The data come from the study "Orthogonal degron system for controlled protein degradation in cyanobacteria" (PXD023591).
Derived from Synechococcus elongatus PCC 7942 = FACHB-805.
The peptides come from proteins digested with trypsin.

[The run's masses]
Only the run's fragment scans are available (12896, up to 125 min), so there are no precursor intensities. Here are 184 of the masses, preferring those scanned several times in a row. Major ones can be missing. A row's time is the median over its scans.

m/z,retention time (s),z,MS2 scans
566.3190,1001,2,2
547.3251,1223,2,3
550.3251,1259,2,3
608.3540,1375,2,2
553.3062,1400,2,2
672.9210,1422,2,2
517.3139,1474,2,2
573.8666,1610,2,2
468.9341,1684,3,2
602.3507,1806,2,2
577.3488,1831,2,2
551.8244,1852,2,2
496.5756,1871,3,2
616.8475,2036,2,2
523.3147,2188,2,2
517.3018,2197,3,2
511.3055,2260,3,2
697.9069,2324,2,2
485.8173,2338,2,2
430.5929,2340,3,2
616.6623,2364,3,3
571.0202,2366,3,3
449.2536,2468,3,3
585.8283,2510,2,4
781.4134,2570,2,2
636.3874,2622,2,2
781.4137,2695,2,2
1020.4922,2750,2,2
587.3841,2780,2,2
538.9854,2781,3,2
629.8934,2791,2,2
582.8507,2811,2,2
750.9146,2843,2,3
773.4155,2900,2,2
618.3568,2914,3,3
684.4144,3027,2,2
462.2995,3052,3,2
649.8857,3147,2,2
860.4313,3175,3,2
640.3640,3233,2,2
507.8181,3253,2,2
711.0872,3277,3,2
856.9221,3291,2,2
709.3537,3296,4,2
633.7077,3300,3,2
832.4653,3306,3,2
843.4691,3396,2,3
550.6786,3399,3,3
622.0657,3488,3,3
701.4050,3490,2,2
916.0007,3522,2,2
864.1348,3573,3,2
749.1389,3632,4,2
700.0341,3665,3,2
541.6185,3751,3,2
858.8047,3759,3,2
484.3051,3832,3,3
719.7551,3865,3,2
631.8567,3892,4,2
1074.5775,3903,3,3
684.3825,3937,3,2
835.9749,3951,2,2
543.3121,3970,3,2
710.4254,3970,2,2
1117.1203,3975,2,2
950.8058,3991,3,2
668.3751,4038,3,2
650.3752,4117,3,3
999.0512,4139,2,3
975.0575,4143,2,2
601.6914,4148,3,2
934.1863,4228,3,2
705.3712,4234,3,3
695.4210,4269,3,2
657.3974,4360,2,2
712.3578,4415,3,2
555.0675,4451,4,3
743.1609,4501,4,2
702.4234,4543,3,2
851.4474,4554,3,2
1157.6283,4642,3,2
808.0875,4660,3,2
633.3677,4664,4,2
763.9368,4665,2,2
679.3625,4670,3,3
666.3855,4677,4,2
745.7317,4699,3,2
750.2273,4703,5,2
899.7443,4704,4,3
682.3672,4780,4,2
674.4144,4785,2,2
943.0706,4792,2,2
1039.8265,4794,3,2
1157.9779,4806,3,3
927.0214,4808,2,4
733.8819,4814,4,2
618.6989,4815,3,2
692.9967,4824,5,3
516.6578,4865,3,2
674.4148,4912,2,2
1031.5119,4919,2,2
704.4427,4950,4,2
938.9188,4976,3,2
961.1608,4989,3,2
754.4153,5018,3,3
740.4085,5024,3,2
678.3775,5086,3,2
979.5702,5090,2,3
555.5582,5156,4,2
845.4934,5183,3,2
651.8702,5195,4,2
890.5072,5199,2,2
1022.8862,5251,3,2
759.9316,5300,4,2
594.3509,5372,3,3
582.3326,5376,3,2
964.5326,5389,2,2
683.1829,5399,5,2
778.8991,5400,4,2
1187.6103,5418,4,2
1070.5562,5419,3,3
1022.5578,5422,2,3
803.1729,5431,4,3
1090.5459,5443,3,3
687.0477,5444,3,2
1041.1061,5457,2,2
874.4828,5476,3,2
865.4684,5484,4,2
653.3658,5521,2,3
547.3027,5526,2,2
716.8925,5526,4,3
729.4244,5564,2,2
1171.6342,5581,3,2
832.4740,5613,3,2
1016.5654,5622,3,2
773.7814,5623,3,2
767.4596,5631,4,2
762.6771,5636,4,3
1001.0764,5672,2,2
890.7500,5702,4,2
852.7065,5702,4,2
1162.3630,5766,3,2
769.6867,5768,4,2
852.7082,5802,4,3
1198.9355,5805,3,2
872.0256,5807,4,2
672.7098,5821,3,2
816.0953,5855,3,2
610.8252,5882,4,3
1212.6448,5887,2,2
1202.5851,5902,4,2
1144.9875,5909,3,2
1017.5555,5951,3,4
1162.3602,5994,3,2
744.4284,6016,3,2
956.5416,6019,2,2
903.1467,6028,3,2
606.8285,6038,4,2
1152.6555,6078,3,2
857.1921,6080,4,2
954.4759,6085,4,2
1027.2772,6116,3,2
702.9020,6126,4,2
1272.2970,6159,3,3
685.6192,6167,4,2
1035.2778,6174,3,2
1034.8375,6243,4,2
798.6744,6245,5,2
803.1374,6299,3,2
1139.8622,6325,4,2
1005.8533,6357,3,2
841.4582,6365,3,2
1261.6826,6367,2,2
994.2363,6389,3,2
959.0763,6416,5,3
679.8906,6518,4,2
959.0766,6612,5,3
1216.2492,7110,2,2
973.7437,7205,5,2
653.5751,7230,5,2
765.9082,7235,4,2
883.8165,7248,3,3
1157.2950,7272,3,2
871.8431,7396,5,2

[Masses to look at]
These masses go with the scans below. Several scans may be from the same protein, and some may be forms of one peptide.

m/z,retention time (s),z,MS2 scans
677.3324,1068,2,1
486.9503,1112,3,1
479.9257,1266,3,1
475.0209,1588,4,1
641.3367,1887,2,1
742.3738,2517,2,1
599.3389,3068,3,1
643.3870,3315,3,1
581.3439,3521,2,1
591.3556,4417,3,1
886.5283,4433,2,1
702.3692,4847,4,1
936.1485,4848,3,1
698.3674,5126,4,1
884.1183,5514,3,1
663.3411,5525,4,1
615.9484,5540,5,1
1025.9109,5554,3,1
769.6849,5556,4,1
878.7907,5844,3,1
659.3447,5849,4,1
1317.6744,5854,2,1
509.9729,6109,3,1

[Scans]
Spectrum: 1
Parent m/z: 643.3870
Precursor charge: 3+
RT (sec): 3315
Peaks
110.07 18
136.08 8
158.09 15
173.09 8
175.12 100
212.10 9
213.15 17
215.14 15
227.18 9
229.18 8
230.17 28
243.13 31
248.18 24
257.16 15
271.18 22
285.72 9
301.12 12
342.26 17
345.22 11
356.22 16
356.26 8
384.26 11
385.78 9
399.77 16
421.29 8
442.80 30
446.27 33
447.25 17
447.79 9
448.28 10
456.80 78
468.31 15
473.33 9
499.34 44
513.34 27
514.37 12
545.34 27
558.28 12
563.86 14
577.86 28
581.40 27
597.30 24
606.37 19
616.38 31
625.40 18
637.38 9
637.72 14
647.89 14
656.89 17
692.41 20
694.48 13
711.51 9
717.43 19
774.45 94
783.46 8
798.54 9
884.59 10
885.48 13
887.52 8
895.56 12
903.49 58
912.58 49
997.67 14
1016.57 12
Labelled peaks: y1-NH3 (158.09), internal-TA (173.09), y1 (175.12), internal-LE-CO (215.14), internal-LL (227.18), whole tag (230.17), internal-LE (243.13), y2-NH3 (257.16), y3 (345.22), b4++ (356.26), b5++ (399.77), y4 (446.27), b6-H2O++ (447.79), b6-NH3++ (448.28), b6++ (456.80), b2-NH3 (468.31), b7++ (513.34), y5 (545.34), b8++ (577.86), b3-NH3 (581.40), b9++ (606.37), y6 (616.38), prec-H2O+++ (637.38), prec-NH3+++ (637.72), b10-H2O++ (647.89), b10++ (656.89), b11++ (692.41), b4-NH3 (694.48), b4 (711.51), y7 (717.43), y8 (774.45), b13-H2O++ (783.46), b5 (798.54), a6 (884.59), y9-H2O (885.48), b6-NH3 (895.56), y9 (903.49), b6 (912.58), y10 (1016.57)
Call: (tmt)-RVLLSNLEGTAVTAVR
Estimated probability: 99%
From: DNA-directed RNA polymerase subunit alpha (rpoA, Q31L30)

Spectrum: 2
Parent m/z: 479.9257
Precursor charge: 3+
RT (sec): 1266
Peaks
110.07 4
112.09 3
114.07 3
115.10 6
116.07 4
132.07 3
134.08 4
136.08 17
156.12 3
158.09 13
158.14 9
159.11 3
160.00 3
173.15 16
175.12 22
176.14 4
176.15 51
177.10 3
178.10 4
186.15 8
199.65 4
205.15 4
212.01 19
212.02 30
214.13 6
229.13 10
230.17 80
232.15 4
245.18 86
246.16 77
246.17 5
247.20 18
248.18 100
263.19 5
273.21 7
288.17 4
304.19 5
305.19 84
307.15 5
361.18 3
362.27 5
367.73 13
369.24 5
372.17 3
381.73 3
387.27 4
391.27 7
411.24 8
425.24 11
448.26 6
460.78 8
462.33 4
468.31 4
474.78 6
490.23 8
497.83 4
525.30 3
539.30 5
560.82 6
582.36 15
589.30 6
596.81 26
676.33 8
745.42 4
Labelled peaks: immonium R-NH3 (112.09), immonium Y (136.08), y1-NH3 (158.09), y1 (175.12), y2-NH3 (229.13), whole tag (230.17), y2 (246.16), y3 (361.18), b4++ (381.73), b5++ (425.24), b2-NH3 (468.31), b6++ (474.78), y4 (490.23), b7++ (539.30), b3-NH3 (582.36), y5 (589.30), b8++ (596.81), y6 (676.33), b4-NH3 (745.42)
Call: (tmt)-RVNYSVEDAR
Estimated probability: 99%
From: DNA-directed RNA polymerase subunit alpha (rpoA, Q31L30)

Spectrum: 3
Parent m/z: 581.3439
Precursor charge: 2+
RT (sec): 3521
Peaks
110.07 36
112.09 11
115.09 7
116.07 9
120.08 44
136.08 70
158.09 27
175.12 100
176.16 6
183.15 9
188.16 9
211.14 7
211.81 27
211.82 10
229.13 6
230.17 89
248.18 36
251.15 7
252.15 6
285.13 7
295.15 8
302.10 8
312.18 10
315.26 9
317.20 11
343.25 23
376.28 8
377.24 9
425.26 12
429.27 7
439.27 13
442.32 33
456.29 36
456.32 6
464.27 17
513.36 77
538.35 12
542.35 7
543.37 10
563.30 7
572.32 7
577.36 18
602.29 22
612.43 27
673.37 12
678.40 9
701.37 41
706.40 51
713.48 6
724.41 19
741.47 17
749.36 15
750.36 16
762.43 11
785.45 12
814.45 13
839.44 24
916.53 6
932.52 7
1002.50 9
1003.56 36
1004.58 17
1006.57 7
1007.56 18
Labelled peaks: immonium R-NH3 (112.09), immonium F (120.08), y1-NH3 (158.09), y1 (175.12), y2-NH3 (229.13), whole tag (230.17), b1 (377.24), y4-NH3 (439.27), y4 (456.29), b2 (464.27), b3 (577.36), a4 (678.40), b4 (706.40), y7 (785.45), b6 (916.53)
Call: (tmt)-FSIEPLAR
Estimated probability: 99%
From: DNA-directed RNA polymerase subunit alpha (rpoA, Q31L30)

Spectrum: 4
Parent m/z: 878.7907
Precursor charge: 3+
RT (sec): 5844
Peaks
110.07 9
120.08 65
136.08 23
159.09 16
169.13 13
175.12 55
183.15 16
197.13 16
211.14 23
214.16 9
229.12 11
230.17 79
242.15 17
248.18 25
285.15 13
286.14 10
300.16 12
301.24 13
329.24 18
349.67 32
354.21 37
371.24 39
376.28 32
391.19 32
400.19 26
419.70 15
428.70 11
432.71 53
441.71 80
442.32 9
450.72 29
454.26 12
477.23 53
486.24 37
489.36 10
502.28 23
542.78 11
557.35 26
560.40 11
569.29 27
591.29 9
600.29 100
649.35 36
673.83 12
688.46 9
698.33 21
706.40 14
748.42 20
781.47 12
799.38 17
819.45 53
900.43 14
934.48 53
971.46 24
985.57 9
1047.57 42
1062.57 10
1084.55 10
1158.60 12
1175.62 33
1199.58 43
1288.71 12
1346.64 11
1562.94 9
Labelled peaks: immonium H (110.07), immonium F (120.08), internal-PV-CO (169.13), y1 (175.12), internal-PV (197.13), internal-LQ-CO (214.16), internal-LD (229.12), whole tag (230.17), internal-LQ (242.15), b3++ (285.15), internal-DAV (286.14), internal-ALD (300.16), b4++ (349.67), y3-NH3 (354.21), y3 (371.24), b5-H2O++ (391.19), b5++ (400.19), b6-H2O++ (441.71), b6++ (450.72), b2 (454.26), b7-H2O++ (477.23), b7++ (486.24), y4 (502.28), b8++ (542.78), b3 (569.29), b9-H2O++ (591.29), b9++ (600.29), y5 (649.35), b10++ (673.83), b4 (698.33), y6 (748.42), b5 (799.38), y7 (819.45), b6 (900.43), y8 (934.48), b7 (971.46), y9 (1047.57), b8 (1084.55), y10-NH3 (1158.60), y10 (1175.62), b9 (1199.58), y11 (1288.71), b10 (1346.64)
Call: (tmt)-SHDETTALDFLQLDAVFMPVR
Estimated probability: 99%
From: DNA-directed RNA polymerase subunit alpha (rpoA, Q31L30)

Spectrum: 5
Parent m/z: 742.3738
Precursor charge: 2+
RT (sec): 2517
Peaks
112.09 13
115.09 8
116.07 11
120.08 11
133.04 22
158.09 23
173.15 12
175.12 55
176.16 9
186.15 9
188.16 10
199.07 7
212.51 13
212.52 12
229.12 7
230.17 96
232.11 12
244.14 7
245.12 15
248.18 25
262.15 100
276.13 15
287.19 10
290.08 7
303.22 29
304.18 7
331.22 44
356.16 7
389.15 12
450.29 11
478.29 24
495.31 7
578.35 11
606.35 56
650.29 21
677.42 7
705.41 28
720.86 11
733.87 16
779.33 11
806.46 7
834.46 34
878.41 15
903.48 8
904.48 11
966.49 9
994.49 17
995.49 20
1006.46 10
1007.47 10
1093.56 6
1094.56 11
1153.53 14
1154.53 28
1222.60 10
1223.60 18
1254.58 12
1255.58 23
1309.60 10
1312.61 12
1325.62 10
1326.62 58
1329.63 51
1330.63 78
Labelled peaks: immonium R-NH3 (112.09), immonium F (120.08), immonium C(cam) (133.04), y1-NH3 (158.09), y1 (175.12), internal-VE (229.12), whole tag (230.17), y2-H2O (244.14), y2-NH3 (245.12), y2 (262.15), internal-FQ (276.13), internal-EC(cam) (290.08), a1 (303.22), b1 (331.22), internal-VEC(cam) (389.15), a2 (450.29), b2 (478.29), a3 (578.35), b3 (606.35), y5 (650.29), a4 (677.42), b4 (705.41), y6 (779.33), a5 (806.46), b5 (834.46), y7 (878.41), a6 (966.49), b6 (994.49), b6 isotope (995.49), y8 (1006.46), y8 isotope (1007.47), b7 (1093.56), y9 (1153.53), b8 (1222.60)
Call: (tmt)-TFQVEC(cam)VESR
Estimated probability: 99%
From: DNA-directed RNA polymerase subunit alpha (rpoA, Q31L30)

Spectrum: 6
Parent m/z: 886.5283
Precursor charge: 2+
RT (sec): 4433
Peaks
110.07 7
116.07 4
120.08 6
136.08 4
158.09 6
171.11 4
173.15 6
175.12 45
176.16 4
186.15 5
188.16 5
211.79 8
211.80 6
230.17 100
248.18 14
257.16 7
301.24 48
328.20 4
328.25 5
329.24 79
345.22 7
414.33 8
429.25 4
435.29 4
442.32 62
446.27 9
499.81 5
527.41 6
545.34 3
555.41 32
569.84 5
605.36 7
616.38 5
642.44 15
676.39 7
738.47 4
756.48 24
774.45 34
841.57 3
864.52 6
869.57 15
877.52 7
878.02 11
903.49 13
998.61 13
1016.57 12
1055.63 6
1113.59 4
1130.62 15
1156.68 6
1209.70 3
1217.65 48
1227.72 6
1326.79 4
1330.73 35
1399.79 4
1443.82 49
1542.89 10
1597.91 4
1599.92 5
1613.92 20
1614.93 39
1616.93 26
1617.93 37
Against scan 1, this peptide measures about 156.10 Da lighter. Recurring here: scan 1's y1, y3, y4, y5, y6, y8, y9 and y10. Moved by the same mass: scan 1's b4 to 555.41 (b3 here), b5 to 642.44 (b4 here), b6 to 756.48 (b5 here).
Labelled peaks: y1-NH3 (158.09), internal-AV (171.11), y1 (175.12), whole tag (230.17), y2-NH3 (257.16), a1 (301.24), y3-NH3 (328.20), b1 (329.24), y3 (345.22), a2 (414.33), y4-NH3 (429.25), b2 (442.32), y4 (446.27), a3 (527.41), y5 (545.34), b3 (555.41), y6 (616.38), b4 (642.44), b5-H2O (738.47), b5 (756.48), y8 (774.45), a6 (841.57), b6 (869.57), prec-H2O++ (877.52), prec-NH3++ (878.02), y9 (903.49), b7 (998.61), y10 (1016.57), b8 (1055.63), y11-NH3 (1113.59), y11 (1130.62), b9 (1156.68), b10-H2O (1209.70), y12 (1217.65), b10 (1227.72), b11 (1326.79), y13 (1330.73), y14 (1443.82)
Call: (tmt)-VLLSNLEGTAVTAVR
Estimated probability: 99%
From: DNA-directed RNA polymerase subunit alpha (rpoA, Q31L30)

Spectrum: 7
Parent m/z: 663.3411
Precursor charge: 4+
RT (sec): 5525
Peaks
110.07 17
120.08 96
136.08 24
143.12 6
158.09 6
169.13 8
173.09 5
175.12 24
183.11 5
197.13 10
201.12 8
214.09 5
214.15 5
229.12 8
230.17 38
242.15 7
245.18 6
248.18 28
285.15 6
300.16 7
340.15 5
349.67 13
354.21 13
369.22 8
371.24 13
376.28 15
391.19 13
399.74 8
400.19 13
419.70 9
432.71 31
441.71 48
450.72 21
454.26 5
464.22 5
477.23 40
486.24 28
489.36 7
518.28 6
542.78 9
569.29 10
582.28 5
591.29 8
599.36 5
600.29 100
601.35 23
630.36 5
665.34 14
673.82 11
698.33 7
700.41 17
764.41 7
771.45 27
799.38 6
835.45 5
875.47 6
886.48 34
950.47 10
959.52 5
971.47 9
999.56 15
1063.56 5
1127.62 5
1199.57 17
Against scan 4, this peptide measures about 15.99 Da heavier. The peaks in common include that scan's b7, b7++, b8++, b9, b9++, b10++, y1 and y3. Shifted by that mass: scan 4's y4 to 518.28, y5 to 665.34, y6 to 764.41, y7 to 835.45, y8 to 950.47.
Labelled peaks: immonium H (110.07), immonium F (120.08), y1-NH3 (158.09), internal-PV-CO (169.13), internal-TA (173.09), y1 (175.12), internal-PV (197.13), internal-LD-CO (201.12), internal-LQ-CO (214.15), internal-LD (229.12), whole tag (230.17), internal-LQ (242.15), b3++ (285.15), internal-ALD (300.16), b4++ (349.67), y3-NH3 (354.21), y3 (371.24), b5-H2O++ (391.19), b5++ (400.19), b6-H2O++ (441.71), b6++ (450.72), b2 (454.26), b7-H2O++ (477.23), b7++ (486.24), y4 (518.28), b8++ (542.78), b3 (569.29), b9-H2O++ (591.29), b9++ (600.29), y5-CH4SO (601.35), y5 (665.34), b10++ (673.82), b4 (698.33), y6-CH4SO (700.41), y6 (764.41), y7-CH4SO (771.45), b5 (799.38), y7 (835.45), y8-CH4SO (886.48), y8 (950.47), b7 (971.47), y9-CH4SO (999.56), y9 (1063.56), y10-CH4SO (1127.62), b9 (1199.57)
Call: (tmt)-SHDETTALDFLQLDAVFM(ox)PVR
Estimated probability: 99%
From: DNA-directed RNA polymerase subunit alpha (rpoA, Q31L30)

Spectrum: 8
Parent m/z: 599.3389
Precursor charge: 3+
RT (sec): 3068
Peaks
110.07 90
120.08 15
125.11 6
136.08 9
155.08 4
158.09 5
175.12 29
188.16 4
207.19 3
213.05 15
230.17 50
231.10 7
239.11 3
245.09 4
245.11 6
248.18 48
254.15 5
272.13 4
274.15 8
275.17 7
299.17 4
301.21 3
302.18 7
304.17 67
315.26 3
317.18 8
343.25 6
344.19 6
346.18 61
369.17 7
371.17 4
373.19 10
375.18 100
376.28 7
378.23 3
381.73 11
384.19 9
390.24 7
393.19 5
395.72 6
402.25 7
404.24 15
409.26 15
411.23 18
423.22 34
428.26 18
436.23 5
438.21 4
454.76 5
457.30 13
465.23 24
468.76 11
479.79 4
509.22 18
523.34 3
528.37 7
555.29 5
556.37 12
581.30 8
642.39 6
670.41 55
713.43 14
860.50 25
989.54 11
Labelled peaks: immonium H (110.07), immonium F (120.08), y1-NH3 (158.09), y1 (175.12), whole tag (230.17), internal-PGV (254.15), a1 (315.26), b1 (343.25), b6-NH3++ (395.72), b6++ (404.24), y4-NH3 (411.23), y4 (428.26), b3 (457.30), b7++ (468.76), a4 (528.37), y10-NH3++ (555.29), b4 (556.37), y6 (642.39), b5 (670.41), y7 (713.43), y8 (860.50), y9 (989.54)
Call: (tmt)-IGGVNHEFATIPGVR
Estimated probability: 99%
From: DNA-directed RNA polymerase subunit alpha (rpoA, Q31L30)

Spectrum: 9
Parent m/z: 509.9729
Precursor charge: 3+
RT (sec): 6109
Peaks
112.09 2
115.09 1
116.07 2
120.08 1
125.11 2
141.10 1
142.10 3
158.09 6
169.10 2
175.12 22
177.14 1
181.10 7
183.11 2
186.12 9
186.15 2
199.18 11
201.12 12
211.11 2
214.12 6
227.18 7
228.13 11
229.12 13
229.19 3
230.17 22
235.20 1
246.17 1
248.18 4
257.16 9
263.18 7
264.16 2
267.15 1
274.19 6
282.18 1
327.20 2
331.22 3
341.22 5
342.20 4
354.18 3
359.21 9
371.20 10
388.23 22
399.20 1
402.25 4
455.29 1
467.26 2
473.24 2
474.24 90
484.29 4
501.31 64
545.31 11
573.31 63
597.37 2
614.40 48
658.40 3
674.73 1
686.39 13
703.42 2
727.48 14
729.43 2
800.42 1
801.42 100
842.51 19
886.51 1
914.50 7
Labelled peaks: immonium R-NH3 (112.09), y1-NH3 (158.09), y1 (175.12), internal-NV-CO (186.12), internal-IL-CO (199.18), internal-LD-CO (201.12), internal-NV (214.12), internal-IL (227.18), internal-LN (228.13), internal-LD (229.12), whole tag (230.17), y2-NH3 (257.16), y2 (274.19), internal-LNV (327.20), a1 (331.22), internal-LLN (341.22), internal-LDI (342.20), b1 (359.21), y3-NH3 (371.20), y3 (388.23), internal-LDIL (455.29), b2 (474.24), y4-NH3 (484.29), y4 (501.31), a3 (545.31), b3 (573.31), y5-NH3 (597.37), y5 (614.40), a4 (658.40), b4 (686.39), y6 (727.48), b5 (801.42), y7 (842.51), a6 (886.51), b6 (914.50)
Call: (tmt)-EDVLDILLNVR
Estimated probability: 99%
From: DNA-directed RNA polymerase subunit alpha (rpoA, Q31L30)

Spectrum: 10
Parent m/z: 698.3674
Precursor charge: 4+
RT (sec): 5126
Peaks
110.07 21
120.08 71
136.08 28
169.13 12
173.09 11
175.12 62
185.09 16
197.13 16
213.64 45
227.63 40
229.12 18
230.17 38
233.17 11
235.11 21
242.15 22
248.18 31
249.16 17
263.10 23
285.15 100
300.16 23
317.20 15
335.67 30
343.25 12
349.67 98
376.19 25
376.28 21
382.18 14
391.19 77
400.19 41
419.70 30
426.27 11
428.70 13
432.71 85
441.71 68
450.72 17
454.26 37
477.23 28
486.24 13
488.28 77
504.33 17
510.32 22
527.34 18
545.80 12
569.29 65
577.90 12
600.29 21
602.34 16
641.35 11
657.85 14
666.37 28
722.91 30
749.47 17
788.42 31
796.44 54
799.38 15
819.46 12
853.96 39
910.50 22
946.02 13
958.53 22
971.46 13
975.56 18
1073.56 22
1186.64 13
Against scan 4, this peptide measures about 156.09 Da heavier. The peaks in common include scan 4's b4++, b5, b5++, b6++, b7, b7++, b9++ and y1. Shifted by that mass: scan 4's y3 to 527.34 (y4 here), y7 to 975.56 (y8 here).
Labelled peaks: immonium H (110.07), immonium F (120.08), internal-PV-CO (169.13), internal-TA (173.09), y1 (175.12), internal-PV (197.13), b2++ (227.63), internal-LD (229.12), whole tag (230.17), internal-DF-CO (235.11), internal-LQ (242.15), internal-DF (263.10), b3++ (285.15), internal-ALD (300.16), b1 (317.20), b4++ (349.67), internal-LDF (376.19), b5-H2O++ (391.19), b5++ (400.19), a2 (426.27), b6-H2O++ (441.71), b6++ (450.72), b2 (454.26), b7-H2O++ (477.23), b7++ (486.24), y8++ (488.28), y4-NH3 (510.32), y4 (527.34), y9++ (545.80), b3 (569.29), b9++ (600.29), y10++ (602.34), y5-NH3 (641.35), y11-NH3++ (657.85), y11++ (666.37), y12++ (722.91), y6-NH3 (788.42), y13++ (796.44), b5 (799.38), y14++ (853.96), y15++ (910.50), y16++ (946.02), y8-NH3 (958.53), b7 (971.46), y8 (975.56), y9-NH3 (1073.56), y10-NH3 (1186.64)
Call: (tmt)-SHDETTALDFLQLDAVFMPVRR
Estimated probability: 99%
From: DNA-directed RNA polymerase subunit alpha (rpoA, Q31L30)

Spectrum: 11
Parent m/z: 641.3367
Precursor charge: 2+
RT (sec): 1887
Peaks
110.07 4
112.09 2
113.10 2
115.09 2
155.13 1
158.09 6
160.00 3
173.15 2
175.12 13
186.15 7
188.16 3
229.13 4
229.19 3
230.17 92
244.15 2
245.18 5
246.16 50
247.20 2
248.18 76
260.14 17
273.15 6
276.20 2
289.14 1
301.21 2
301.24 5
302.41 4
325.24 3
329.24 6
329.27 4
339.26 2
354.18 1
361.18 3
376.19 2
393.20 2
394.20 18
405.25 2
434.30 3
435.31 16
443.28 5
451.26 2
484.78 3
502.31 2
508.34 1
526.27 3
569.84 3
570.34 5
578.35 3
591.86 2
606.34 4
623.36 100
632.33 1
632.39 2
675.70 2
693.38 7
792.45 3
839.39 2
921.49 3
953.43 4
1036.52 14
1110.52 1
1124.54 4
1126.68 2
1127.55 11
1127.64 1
Compared with scan 2, this peptide measures about 156.10 Da lighter. The peaks in common include that scan's y1, y2 and y3.
Labelled peaks: immonium R-NH3 (112.09), y1-NH3 (158.09), y1 (175.12), y2-NH3 (229.13), whole tag (230.17), y2 (246.16), a1 (301.24), b1 (329.24), y3 (361.18), b2 (443.28), a3 (578.35), b3 (606.34), prec-H2O++ (632.33), b4 (693.38), b5 (792.45), y7 (839.39), b6 (921.49), y8 (953.43), b7 (1036.52)
Call: (tmt)-VNYSVEDAR
Estimated probability: 99%
From: DNA-directed RNA polymerase subunit alpha (rpoA, Q31L30)

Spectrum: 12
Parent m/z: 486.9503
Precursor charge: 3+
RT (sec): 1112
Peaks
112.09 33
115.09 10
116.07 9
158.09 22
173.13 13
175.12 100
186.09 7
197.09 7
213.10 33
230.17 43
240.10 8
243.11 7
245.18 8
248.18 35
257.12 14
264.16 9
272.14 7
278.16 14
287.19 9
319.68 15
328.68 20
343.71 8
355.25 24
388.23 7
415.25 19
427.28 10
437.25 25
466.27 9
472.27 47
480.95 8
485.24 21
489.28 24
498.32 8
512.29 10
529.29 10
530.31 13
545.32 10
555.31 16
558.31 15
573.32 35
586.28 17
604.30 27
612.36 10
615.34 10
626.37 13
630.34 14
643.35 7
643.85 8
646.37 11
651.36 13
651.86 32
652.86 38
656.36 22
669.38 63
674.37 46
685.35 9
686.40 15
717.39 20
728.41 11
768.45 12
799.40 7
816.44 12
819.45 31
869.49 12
Labelled peaks: immonium R-NH3 (112.09), y1-NH3 (158.09), y1 (175.12), whole tag (230.17), internal-GNA (243.11), b1 (287.19), y6++ (343.71), b2 (415.25), y3-NH3 (427.28), b3 (472.27), prec-H2O+++ (480.95), y4-NH3 (498.32), a4 (545.32), b4-H2O (555.31), b4 (573.32), y5-NH3 (612.36), a5 (646.37), b5-H2O (656.36), y6-NH3 (669.38), b5 (674.37), y6 (686.40), y7-NH3 (768.45), y8-NH3 (869.49)
Call: (tmt)-GQGTTVGNALRR
Estimated probability: 99%
From: DNA-directed RNA polymerase subunit alpha (rpoA, Q31L30)

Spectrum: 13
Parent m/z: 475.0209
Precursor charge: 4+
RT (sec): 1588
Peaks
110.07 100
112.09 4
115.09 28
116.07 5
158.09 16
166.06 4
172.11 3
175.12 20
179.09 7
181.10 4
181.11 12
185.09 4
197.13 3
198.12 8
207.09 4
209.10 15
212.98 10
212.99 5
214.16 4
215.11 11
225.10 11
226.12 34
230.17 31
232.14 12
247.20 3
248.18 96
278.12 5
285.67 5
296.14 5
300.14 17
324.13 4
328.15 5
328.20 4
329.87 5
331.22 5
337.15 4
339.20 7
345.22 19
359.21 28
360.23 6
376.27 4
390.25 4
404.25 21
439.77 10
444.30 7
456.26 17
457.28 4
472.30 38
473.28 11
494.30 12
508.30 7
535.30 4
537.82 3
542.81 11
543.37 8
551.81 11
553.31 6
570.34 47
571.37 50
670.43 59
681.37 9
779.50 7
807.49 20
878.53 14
Labelled peaks: immonium H (110.07), immonium R-NH3 (112.09), y1-NH3 (158.09), y1 (175.12), internal-HA-CO (181.11), internal-SP (185.09), internal-PQ-CO (198.12), internal-HS-H2O (207.09), internal-HA (209.10), y2-NH3 (215.11), internal-HS (225.10), internal-PQ (226.12), whole tag (230.17), y2 (232.14), internal-AHS-H2O (278.12), y5++ (285.67), internal-AHS (296.14), y3-NH3 (328.20), a1 (331.22), b7+++ (339.20), y3 (345.22), b1 (359.21), b5++ (404.25), b6++ (439.77), a2 (444.30), y4-NH3 (456.26), b2 (472.30), y4 (473.28), b7++ (508.30), b8-H2O++ (542.81), a3 (543.37), b8++ (551.81), y5-NH3 (553.31), y5 (570.34), b3 (571.37), b4 (670.43), y6-NH3 (681.37), a5 (779.50), b5 (807.49), b6 (878.53)
Call: (tmt)-ELVVHAHSPQPQIGR
Estimated probability: 99%
From: DNA-directed RNA polymerase subunit alpha (rpoA, Q31L30)

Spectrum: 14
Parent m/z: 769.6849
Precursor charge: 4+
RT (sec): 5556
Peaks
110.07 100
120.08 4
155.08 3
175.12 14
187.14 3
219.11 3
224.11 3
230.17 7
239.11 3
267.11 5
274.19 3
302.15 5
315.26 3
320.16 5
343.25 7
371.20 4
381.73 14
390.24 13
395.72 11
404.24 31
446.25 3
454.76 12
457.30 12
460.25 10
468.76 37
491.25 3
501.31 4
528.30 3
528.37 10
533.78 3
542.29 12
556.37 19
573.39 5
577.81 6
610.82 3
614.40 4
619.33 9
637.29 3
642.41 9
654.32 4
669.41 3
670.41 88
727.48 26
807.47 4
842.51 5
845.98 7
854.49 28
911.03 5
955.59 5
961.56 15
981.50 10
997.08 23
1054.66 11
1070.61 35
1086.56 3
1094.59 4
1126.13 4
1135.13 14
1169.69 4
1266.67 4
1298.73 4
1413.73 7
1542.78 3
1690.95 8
Relative to scan 8, the neutral mass is about 1279.72 Da heavier. Shared peaks include scan 8's b1, b3, b4, b5, b6++, b7++ and y1.
Labelled peaks: immonium H (110.07), immonium F (120.08), internal-PG (155.08), y1 (175.12), internal-FA (219.11), whole tag (230.17), internal-HE-CO (239.11), internal-HE (267.11), y2 (274.19), internal-FAT-H2O (302.15), a1 (315.26), internal-FAT (320.16), b1 (343.25), y3-NH3 (371.20), b6-NH3++ (395.72), b6++ (404.24), b3 (457.30), b7-NH3++ (460.25), b7++ (468.76), y4 (501.31), a4 (528.37), b8-NH3++ (533.78), b8++ (542.29), b4 (556.37), b9++ (577.81), y5 (614.40), b10-H2O++ (619.33), a5 (642.41), internal-PGVRED (654.32), b5 (670.41), y6 (727.48), b6 (807.47), y7 (842.51), y15-NH3++ (845.98), y15++ (854.49), y16++ (911.03), y8 (955.59), y17++ (961.56), y18++ (997.08), y9 (1054.66), y19++ (1070.61), y20-H2O++ (1126.13), y20++ (1135.13), y10 (1169.69), y11 (1298.73), y15-NH3 (1690.95)
Call: (tmt)-IGGVNHEFATIPGVREDVLDILLNVR
Estimated probability: 99%
From: DNA-directed RNA polymerase subunit alpha (rpoA, Q31L30)

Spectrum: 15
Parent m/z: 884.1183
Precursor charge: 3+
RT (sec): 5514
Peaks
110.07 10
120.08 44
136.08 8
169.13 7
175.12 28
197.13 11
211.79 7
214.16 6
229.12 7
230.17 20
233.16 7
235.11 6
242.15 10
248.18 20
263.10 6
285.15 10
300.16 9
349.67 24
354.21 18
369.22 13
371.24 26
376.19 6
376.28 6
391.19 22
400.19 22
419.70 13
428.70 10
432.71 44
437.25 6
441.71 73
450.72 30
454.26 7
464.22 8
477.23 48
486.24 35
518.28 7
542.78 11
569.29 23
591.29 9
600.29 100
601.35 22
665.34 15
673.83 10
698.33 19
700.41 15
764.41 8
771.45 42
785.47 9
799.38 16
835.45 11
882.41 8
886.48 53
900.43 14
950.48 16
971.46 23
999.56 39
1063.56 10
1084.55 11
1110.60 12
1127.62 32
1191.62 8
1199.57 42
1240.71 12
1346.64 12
The same neutral mass as scan 7, at another charge and at about the same time. Shared peaks include that scan's y1, y3, y4, y5, y6, y7, y8 and y9.
Labelled peaks: immonium H (110.07), immonium F (120.08), internal-PV-CO (169.13), y1 (175.12), internal-PV (197.13), internal-LQ-CO (214.16), internal-LD (229.12), whole tag (230.17), internal-DF-CO (235.11), internal-LQ (242.15), internal-DF (263.10), b3++ (285.15), internal-ALD (300.16), b4++ (349.67), y3-NH3 (354.21), y3 (371.24), internal-LDF (376.19), b5-H2O++ (391.19), b5++ (400.19), b6-H2O++ (441.71), b6++ (450.72), b2 (454.26), b7-H2O++ (477.23), b7++ (486.24), y4 (518.28), b8++ (542.78), b3 (569.29), b9-H2O++ (591.29), b9++ (600.29), y5-CH4SO (601.35), y5 (665.34), b10++ (673.83), b4 (698.33), y6-CH4SO (700.41), y6 (764.41), y7-CH4SO (771.45), b5 (799.38), y7 (835.45), b6-H2O (882.41), y8-CH4SO (886.48), b6 (900.43), y8 (950.48), b7 (971.46), y9-CH4SO (999.56), y9 (1063.56), b8 (1084.55), y10-CH4SO (1127.62), y10 (1191.62), b9 (1199.57), y11-CH4SO (1240.71), b10 (1346.64)
Call: (tmt)-SHDETTALDFLQLDAVFM(ox)PVR
Estimated probability: 99%
From: DNA-directed RNA polymerase subunit alpha (rpoA, Q31L30)

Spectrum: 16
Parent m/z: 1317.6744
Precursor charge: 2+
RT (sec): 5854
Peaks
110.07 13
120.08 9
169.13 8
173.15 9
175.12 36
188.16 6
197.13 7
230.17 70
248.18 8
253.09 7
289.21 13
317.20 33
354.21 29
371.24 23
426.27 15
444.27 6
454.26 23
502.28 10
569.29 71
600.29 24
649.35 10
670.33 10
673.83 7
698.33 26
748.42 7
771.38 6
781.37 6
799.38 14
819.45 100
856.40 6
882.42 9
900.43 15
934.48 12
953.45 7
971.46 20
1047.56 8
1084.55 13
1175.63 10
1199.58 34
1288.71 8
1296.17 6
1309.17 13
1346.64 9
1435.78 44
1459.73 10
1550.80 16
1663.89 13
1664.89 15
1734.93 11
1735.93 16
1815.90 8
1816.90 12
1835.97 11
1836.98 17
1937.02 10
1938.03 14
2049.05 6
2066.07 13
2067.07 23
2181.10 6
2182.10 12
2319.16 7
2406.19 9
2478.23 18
Same neutral mass as scan 4, at another charge and at about the same time. Shared peaks include that scan's y4, y5, y6, y7, y8, y9, y10 and y11.
Labelled peaks: immonium H (110.07), immonium F (120.08), internal-PV-CO (169.13), y1 (175.12), internal-PV (197.13), whole tag (230.17), internal-HD (253.09), a1 (289.21), b1 (317.20), y3-NH3 (354.21), y3 (371.24), a2 (426.27), b2 (454.26), y4 (502.28), b3 (569.29), y5 (649.35), a4 (670.33), b10++ (673.83), b4 (698.33), y6 (748.42), a5 (771.38), b5-H2O (781.37), b5 (799.38), y7 (819.45), b6-H2O (882.42), b6 (900.43), y8 (934.48), b7-H2O (953.45), b7 (971.46), y9 (1047.56), b8 (1084.55), y10 (1175.63), b9 (1199.58), y11 (1288.71), prec-NH3++ (1309.17), b10 (1346.64), y12 (1435.78), b11 (1459.73), y13 (1550.80), y14 (1663.89), y14 isotope (1664.89), y15 (1734.93), y15 isotope (1735.93), b14 (1815.90), b14 isotope (1816.90), y16 (1835.97), y16 isotope (1836.98), y17 (1937.02), y17 isotope (1938.03), y18-NH3 (2049.05), y18 (2066.07), y18 isotope (2067.07), y19 (2181.10), y19 isotope (2182.10)
Call: (tmt)-SHDETTALDFLQLDAVFMPVR
Estimated probability: 99%
From: DNA-directed RNA polymerase subunit alpha (rpoA, Q31L30)

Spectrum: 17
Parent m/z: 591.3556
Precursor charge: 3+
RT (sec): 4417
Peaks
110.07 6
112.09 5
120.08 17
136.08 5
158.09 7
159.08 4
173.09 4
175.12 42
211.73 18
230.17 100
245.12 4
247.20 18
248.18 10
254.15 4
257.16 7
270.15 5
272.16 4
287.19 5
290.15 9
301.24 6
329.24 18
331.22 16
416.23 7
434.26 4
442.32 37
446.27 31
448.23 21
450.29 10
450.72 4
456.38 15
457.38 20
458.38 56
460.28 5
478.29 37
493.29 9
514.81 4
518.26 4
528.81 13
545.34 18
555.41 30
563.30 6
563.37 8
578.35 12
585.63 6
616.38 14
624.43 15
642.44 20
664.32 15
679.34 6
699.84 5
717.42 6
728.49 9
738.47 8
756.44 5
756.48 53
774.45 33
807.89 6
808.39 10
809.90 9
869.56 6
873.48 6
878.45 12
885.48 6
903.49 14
Same neutral mass as scan 6, in a different charge state and at about the same time. Recurring here: that scan's b5, b6, y1, y4, y5, y6, y8 and y9.
Labelled peaks: immonium R-NH3 (112.09), y1-NH3 (158.09), internal-GT (159.08), internal-TA (173.09), y1 (175.12), whole tag (230.17), internal-TAV-H2O (254.15), y2-NH3 (257.16), internal-TAV (272.16), a1 (301.24), b1 (329.24), b2 (442.32), y4 (446.27), y5 (545.34), b3 (555.41), y6 (616.38), b4-H2O (624.43), b4 (642.44), y7 (717.42), a5 (728.49), b5-H2O (738.47), y8-H2O (756.44), b5 (756.48), y8 (774.45), b6 (869.56), y9-H2O (885.48), y9 (903.49)
Call: (tmt)-VLLSNLEGTAVTAVR
Estimated probability: 99%
From: DNA-directed RNA polymerase subunit alpha (rpoA, Q31L30)

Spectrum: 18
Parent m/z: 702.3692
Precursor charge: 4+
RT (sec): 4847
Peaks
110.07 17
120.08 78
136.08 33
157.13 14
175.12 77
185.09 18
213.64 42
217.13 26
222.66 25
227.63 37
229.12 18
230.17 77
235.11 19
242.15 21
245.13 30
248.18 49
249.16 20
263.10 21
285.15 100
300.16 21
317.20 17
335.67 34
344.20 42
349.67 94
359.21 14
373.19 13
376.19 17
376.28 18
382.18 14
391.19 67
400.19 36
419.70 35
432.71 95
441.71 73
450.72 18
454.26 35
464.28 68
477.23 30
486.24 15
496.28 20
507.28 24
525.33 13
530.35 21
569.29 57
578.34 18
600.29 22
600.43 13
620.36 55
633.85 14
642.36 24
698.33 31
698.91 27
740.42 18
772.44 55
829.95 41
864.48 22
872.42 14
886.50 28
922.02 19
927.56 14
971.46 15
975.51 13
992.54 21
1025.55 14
Compared with scan 10, the neutral mass is about 16.01 Da heavier. Recurring here: that scan's b3++, b4++, b5++, b6++, b7, b7++, b9++ and y1. Moved by the same mass, divided by the ion's charge: scan 10's y8++ to 496.28.
Labelled peaks: immonium H (110.07), immonium F (120.08), y1 (175.12), b2++ (227.63), internal-LD (229.12), whole tag (230.17), internal-DF-CO (235.11), internal-LQ (242.15), internal-DF (263.10), b3++ (285.15), internal-ALD (300.16), b1 (317.20), b4++ (349.67), internal-LDF (376.19), b5-H2O++ (391.19), b5++ (400.19), b6-H2O++ (441.71), b6++ (450.72), b2 (454.26), y8-CH4SO++ (464.28), b7-H2O++ (477.23), b7++ (486.24), y8++ (496.28), b3 (569.29), b9++ (600.29), b4 (698.33), y8-CH4SO (927.56), b7 (971.46)
Call: (tmt)-SHDETTALDFLQLDAVFM(ox)PVRR
Estimated probability: 90%
From: DNA-directed RNA polymerase subunit alpha (rpoA, Q31L30)

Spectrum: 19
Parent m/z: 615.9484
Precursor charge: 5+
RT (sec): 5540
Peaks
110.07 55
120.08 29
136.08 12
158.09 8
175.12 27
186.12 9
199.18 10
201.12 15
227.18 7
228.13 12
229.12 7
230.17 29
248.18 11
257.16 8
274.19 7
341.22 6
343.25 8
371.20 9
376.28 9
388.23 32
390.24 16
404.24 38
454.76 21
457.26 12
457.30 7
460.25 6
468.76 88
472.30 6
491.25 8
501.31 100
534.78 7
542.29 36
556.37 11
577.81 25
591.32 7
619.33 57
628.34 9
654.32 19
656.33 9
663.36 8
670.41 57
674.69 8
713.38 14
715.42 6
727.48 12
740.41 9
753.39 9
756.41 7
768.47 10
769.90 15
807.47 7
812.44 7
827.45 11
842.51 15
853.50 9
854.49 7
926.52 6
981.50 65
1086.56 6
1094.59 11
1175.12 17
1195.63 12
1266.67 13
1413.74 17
The same neutral mass as scan 14, in a different charge state and at about the same time. The peaks in common include scan 14's b8++, b9++, y1, y2, y4, y6, y7 and y15++.
Labelled peaks: immonium H (110.07), immonium F (120.08), y1-NH3 (158.09), y1 (175.12), internal-IL-CO (199.18), internal-LD-CO (201.12), internal-IL (227.18), internal-LN (228.13), internal-LD (229.12), whole tag (230.17), y2-NH3 (257.16), y2 (274.19), internal-LLN (341.22), b1 (343.25), y3-NH3 (371.20), y3 (388.23), b6++ (404.24), b3 (457.30), b7-NH3++ (460.25), b7++ (468.76), y4 (501.31), b8++ (542.29), b4 (556.37), b9++ (577.81), b10-H2O++ (619.33), b10++ (628.34), internal-PGVRED (654.32), b5 (670.41), b17+++ (674.69), y6 (727.48), b6 (807.47), y7 (842.51), y15++ (854.49), b20++ (1175.12)
Call: (tmt)-IGGVNHEFATIPGVREDVLDILLNVR
Estimated probability: 99%
From: DNA-directed RNA polymerase subunit alpha (rpoA, Q31L30)

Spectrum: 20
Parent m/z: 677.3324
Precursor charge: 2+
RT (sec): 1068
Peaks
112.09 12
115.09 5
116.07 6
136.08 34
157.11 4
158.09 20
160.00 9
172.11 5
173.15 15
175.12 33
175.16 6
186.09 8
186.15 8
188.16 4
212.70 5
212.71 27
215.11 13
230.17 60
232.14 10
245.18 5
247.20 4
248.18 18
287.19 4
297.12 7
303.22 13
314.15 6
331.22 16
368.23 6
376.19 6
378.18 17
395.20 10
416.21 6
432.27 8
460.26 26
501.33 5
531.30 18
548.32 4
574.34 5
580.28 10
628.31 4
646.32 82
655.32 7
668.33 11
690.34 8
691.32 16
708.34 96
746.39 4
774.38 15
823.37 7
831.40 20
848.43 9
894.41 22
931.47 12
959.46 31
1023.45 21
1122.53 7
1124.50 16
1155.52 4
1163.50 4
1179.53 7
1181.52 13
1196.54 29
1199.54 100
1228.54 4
Labelled peaks: immonium R-NH3 (112.09), immonium Y (136.08), y1-H2O (157.11), y1-NH3 (158.09), y1 (175.12), internal-QG (186.09), y2-NH3 (215.11), whole tag (230.17), y2 (232.14), a1 (303.22), internal-QGQ (314.15), b1 (331.22), y3-NH3 (378.18), y3 (395.20), a2 (432.27), b2 (460.26), b3 (531.30), y5 (580.28), b4-H2O (628.31), b4 (646.32), prec-H2O++ (668.33), y6-NH3 (691.32), y6 (708.34), a5 (746.39), b5 (774.38), y7 (823.37), b6 (831.40), y8 (894.41), a7 (931.47), b7 (959.46), y9 (1023.45), b8 (1122.53)
Call: (tmt)-TEADQGQYGR
Estimated probability: 99%
From: DNA-directed RNA polymerase subunit alpha (rpoA, Q31L30)

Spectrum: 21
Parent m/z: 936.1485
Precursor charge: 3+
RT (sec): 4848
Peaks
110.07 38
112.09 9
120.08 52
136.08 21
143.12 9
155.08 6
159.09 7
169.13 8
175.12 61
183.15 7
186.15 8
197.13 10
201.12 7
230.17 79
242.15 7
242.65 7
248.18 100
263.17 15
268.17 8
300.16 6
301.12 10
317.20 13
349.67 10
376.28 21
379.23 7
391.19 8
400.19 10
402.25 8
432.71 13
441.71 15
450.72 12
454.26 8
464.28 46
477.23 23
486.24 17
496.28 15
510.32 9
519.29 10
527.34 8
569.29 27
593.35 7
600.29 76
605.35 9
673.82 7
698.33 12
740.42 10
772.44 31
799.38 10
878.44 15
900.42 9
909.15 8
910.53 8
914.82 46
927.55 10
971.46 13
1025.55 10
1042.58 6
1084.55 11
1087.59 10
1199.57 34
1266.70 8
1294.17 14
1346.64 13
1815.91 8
The same neutral mass as scan 18, in a different charge state and at about the same time. Recurring here: scan 18's b4++, b5++, b6++, b7, b7++, b9++, y1 and y8++.
Labelled peaks: immonium H (110.07), immonium R-NH3 (112.09), immonium F (120.08), internal-PV-CO (169.13), y1 (175.12), internal-PV (197.13), whole tag (230.17), internal-LQ (242.15), internal-ALD (300.16), b1 (317.20), b4++ (349.67), b5-H2O++ (391.19), b5++ (400.19), b6-H2O++ (441.71), b6++ (450.72), b2 (454.26), y8-CH4SO++ (464.28), b7-H2O++ (477.23), b7++ (486.24), y8++ (496.28), y4-NH3 (510.32), y4 (527.34), b3 (569.29), b9++ (600.29), b10++ (673.82), b4 (698.33), b5 (799.38), b6 (900.42), prec-CH4SO+++ (914.82), y8-CH4SO (927.55), b7 (971.46), y9-CH4SO (1042.58), b8 (1084.55), b9 (1199.57), b10 (1346.64), b14 (1815.91)
Call: (tmt)-SHDETTALDFLQLDAVFM(ox)PVRR
Estimated probability: 99%
From: DNA-directed RNA polymerase subunit alpha (rpoA, Q31L30)

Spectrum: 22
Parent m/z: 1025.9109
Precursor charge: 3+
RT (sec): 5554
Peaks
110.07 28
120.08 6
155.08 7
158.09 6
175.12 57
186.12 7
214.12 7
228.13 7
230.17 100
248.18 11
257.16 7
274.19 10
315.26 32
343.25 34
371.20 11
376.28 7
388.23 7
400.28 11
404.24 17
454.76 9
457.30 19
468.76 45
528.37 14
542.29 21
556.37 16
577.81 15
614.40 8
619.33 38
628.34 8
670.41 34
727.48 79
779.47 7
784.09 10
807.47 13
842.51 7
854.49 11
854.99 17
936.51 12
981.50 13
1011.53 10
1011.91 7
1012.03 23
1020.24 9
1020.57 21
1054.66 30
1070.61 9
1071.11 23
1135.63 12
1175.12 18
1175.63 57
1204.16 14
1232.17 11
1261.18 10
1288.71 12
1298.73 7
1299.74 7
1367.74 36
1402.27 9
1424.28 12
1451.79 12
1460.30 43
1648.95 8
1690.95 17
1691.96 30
Same neutral mass as scan 14, at another charge and at about the same time. Shared peaks include scan 14's y2, y5, y6, y7, y9, y11, y15++ and y19++.
Labelled peaks: immonium H (110.07), immonium F (120.08), internal-PG (155.08), y1-NH3 (158.09), y1 (175.12), internal-VN-CO (186.12), internal-VN (214.12), internal-LN (228.13), whole tag (230.17), y2-NH3 (257.16), y2 (274.19), a1 (315.26), b1 (343.25), y3-NH3 (371.20), y3 (388.23), b2 (400.28), b6++ (404.24), b3 (457.30), b7++ (468.76), a4 (528.37), b8++ (542.29), b4 (556.37), b9++ (577.81), y5 (614.40), b10-H2O++ (619.33), b10++ (628.34), b5 (670.41), y6 (727.48), a6 (779.47), b6 (807.47), y7 (842.51), y15++ (854.49), y15++ isotope (854.99), b7 (936.51), b17++ (1011.53), b17++ isotope (1012.03), prec-NH3+++ (1020.24), prec-NH3+++ isotope (1020.57), y9 (1054.66), y19++ (1070.61), y19++ isotope (1071.11), b20++ (1175.12), y11 (1298.73), y11 isotope (1299.74), y15-NH3 (1690.95), y15-NH3 isotope (1691.96)
Call: (tmt)-IGGVNHEFATIPGVREDVLDILLNVR
Estimated probability: 99%
From: DNA-directed RNA polymerase subunit alpha (rpoA, Q31L30)

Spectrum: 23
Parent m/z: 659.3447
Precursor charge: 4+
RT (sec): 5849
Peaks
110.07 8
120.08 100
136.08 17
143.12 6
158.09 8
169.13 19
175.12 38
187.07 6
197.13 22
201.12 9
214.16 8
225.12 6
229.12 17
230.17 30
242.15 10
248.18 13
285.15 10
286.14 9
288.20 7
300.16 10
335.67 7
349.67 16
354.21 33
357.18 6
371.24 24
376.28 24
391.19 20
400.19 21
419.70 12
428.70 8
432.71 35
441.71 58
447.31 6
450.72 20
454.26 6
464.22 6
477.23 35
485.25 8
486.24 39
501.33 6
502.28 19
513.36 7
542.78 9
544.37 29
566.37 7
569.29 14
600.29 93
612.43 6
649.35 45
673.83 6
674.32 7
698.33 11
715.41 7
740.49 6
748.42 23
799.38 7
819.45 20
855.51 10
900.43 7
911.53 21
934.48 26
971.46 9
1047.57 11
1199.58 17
Same neutral mass as scan 4, at another charge and at about the same time. The peaks in common include that scan's y1, y3, y4, y5, y6, y7, y8 and y9.
Labelled peaks: immonium H (110.07), immonium F (120.08), y1-NH3 (158.09), internal-PV-CO (169.13), y1 (175.12), internal-DA (187.07), internal-PV (197.13), internal-LD-CO (201.12), internal-LQ-CO (214.16), internal-LD (229.12), whole tag (230.17), internal-LQ (242.15), b3++ (285.15), internal-DAV (286.14), internal-ALD (300.16), b4++ (349.67), y3-NH3 (354.21), internal-QLD (357.18), y3 (371.24), b5-H2O++ (391.19), b5++ (400.19), b6-H2O++ (441.71), b6++ (450.72), b2 (454.26), b7-H2O++ (477.23), y4-NH3 (485.25), b7++ (486.24), y4 (502.28), b8++ (542.78), b3 (569.29), b9++ (600.29), y5 (649.35), b10++ (673.83), b10++ isotope (674.32), b4 (698.33), y6 (748.42), b5 (799.38), y7 (819.45), b6 (900.43), y8 (934.48), b7 (971.46), y9 (1047.57), b9 (1199.58)
Call: (tmt)-SHDETTALDFLQLDAVFMPVR
Estimated probability: 99%
From: DNA-directed RNA polymerase subunit alpha (rpoA, Q31L30)
Another precursor seems to contribute: (tmt)-IGLVQDLVPVLEQVAR, charge 3, m/z 660.07; its peaks: b3 (513.36), b4 (612.43), y6 (715.41), b5 (740.49), b6 (855.51), y8 (911.53)

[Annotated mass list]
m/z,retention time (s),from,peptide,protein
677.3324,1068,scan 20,(tmt)-TEADQGQYGR,rpoA
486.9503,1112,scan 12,(tmt)-GQGTTVGNALRR,rpoA
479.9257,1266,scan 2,(tmt)-RVNYSVEDAR,rpoA
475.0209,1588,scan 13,(tmt)-ELVVHAHSPQPQIGR,rpoA
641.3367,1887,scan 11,(tmt)-VNYSVEDAR,rpoA
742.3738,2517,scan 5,(tmt)-TFQVEC(cam)VESR,rpoA
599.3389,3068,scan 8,(tmt)-IGGVNHEFATIPGVR,rpoA
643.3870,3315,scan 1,(tmt)-RVLLSNLEGTAVTAVR,rpoA
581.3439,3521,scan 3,(tmt)-FSIEPLAR,rpoA
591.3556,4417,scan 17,(tmt)-VLLSNLEGTAVTAVR,rpoA
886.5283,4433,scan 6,(tmt)-VLLSNLEGTAVTAVR,rpoA
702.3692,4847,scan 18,(tmt)-SHDETTALDFLQLDAVFM(ox)PVRR,rpoA
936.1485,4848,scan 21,(tmt)-SHDETTALDFLQLDAVFM(ox)PVRR,rpoA
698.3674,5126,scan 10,(tmt)-SHDETTALDFLQLDAVFMPVRR,rpoA
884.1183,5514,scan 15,(tmt)-SHDETTALDFLQLDAVFM(ox)PVR,rpoA
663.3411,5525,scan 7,(tmt)-SHDETTALDFLQLDAVFM(ox)PVR,rpoA
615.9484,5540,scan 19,(tmt)-IGGVNHEFATIPGVREDVLDILLNVR,rpoA
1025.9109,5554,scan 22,(tmt)-IGGVNHEFATIPGVREDVLDILLNVR,rpoA
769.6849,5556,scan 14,(tmt)-IGGVNHEFATIPGVREDVLDILLNVR,rpoA
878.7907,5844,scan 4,(tmt)-SHDETTALDFLQLDAVFMPVR,rpoA
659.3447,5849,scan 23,(tmt)-SHDETTALDFLQLDAVFMPVR,rpoA
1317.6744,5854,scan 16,(tmt)-SHDETTALDFLQLDAVFMPVR,rpoA
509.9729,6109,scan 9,(tmt)-EDVLDILLNVR,rpoA

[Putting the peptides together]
- Scans 1, 2, 3, 4, 5, 6, 7, 8, 9, 10, 11, 12, 13, 14, 15, 16, 17, 18, 19, 20, 21, 22 and 23: 14 peptides of DNA-directed RNA polymerase subunit alpha (rpoA, Q31L30). These scans cover residues 2-97 and 153-183 of its 309 residues.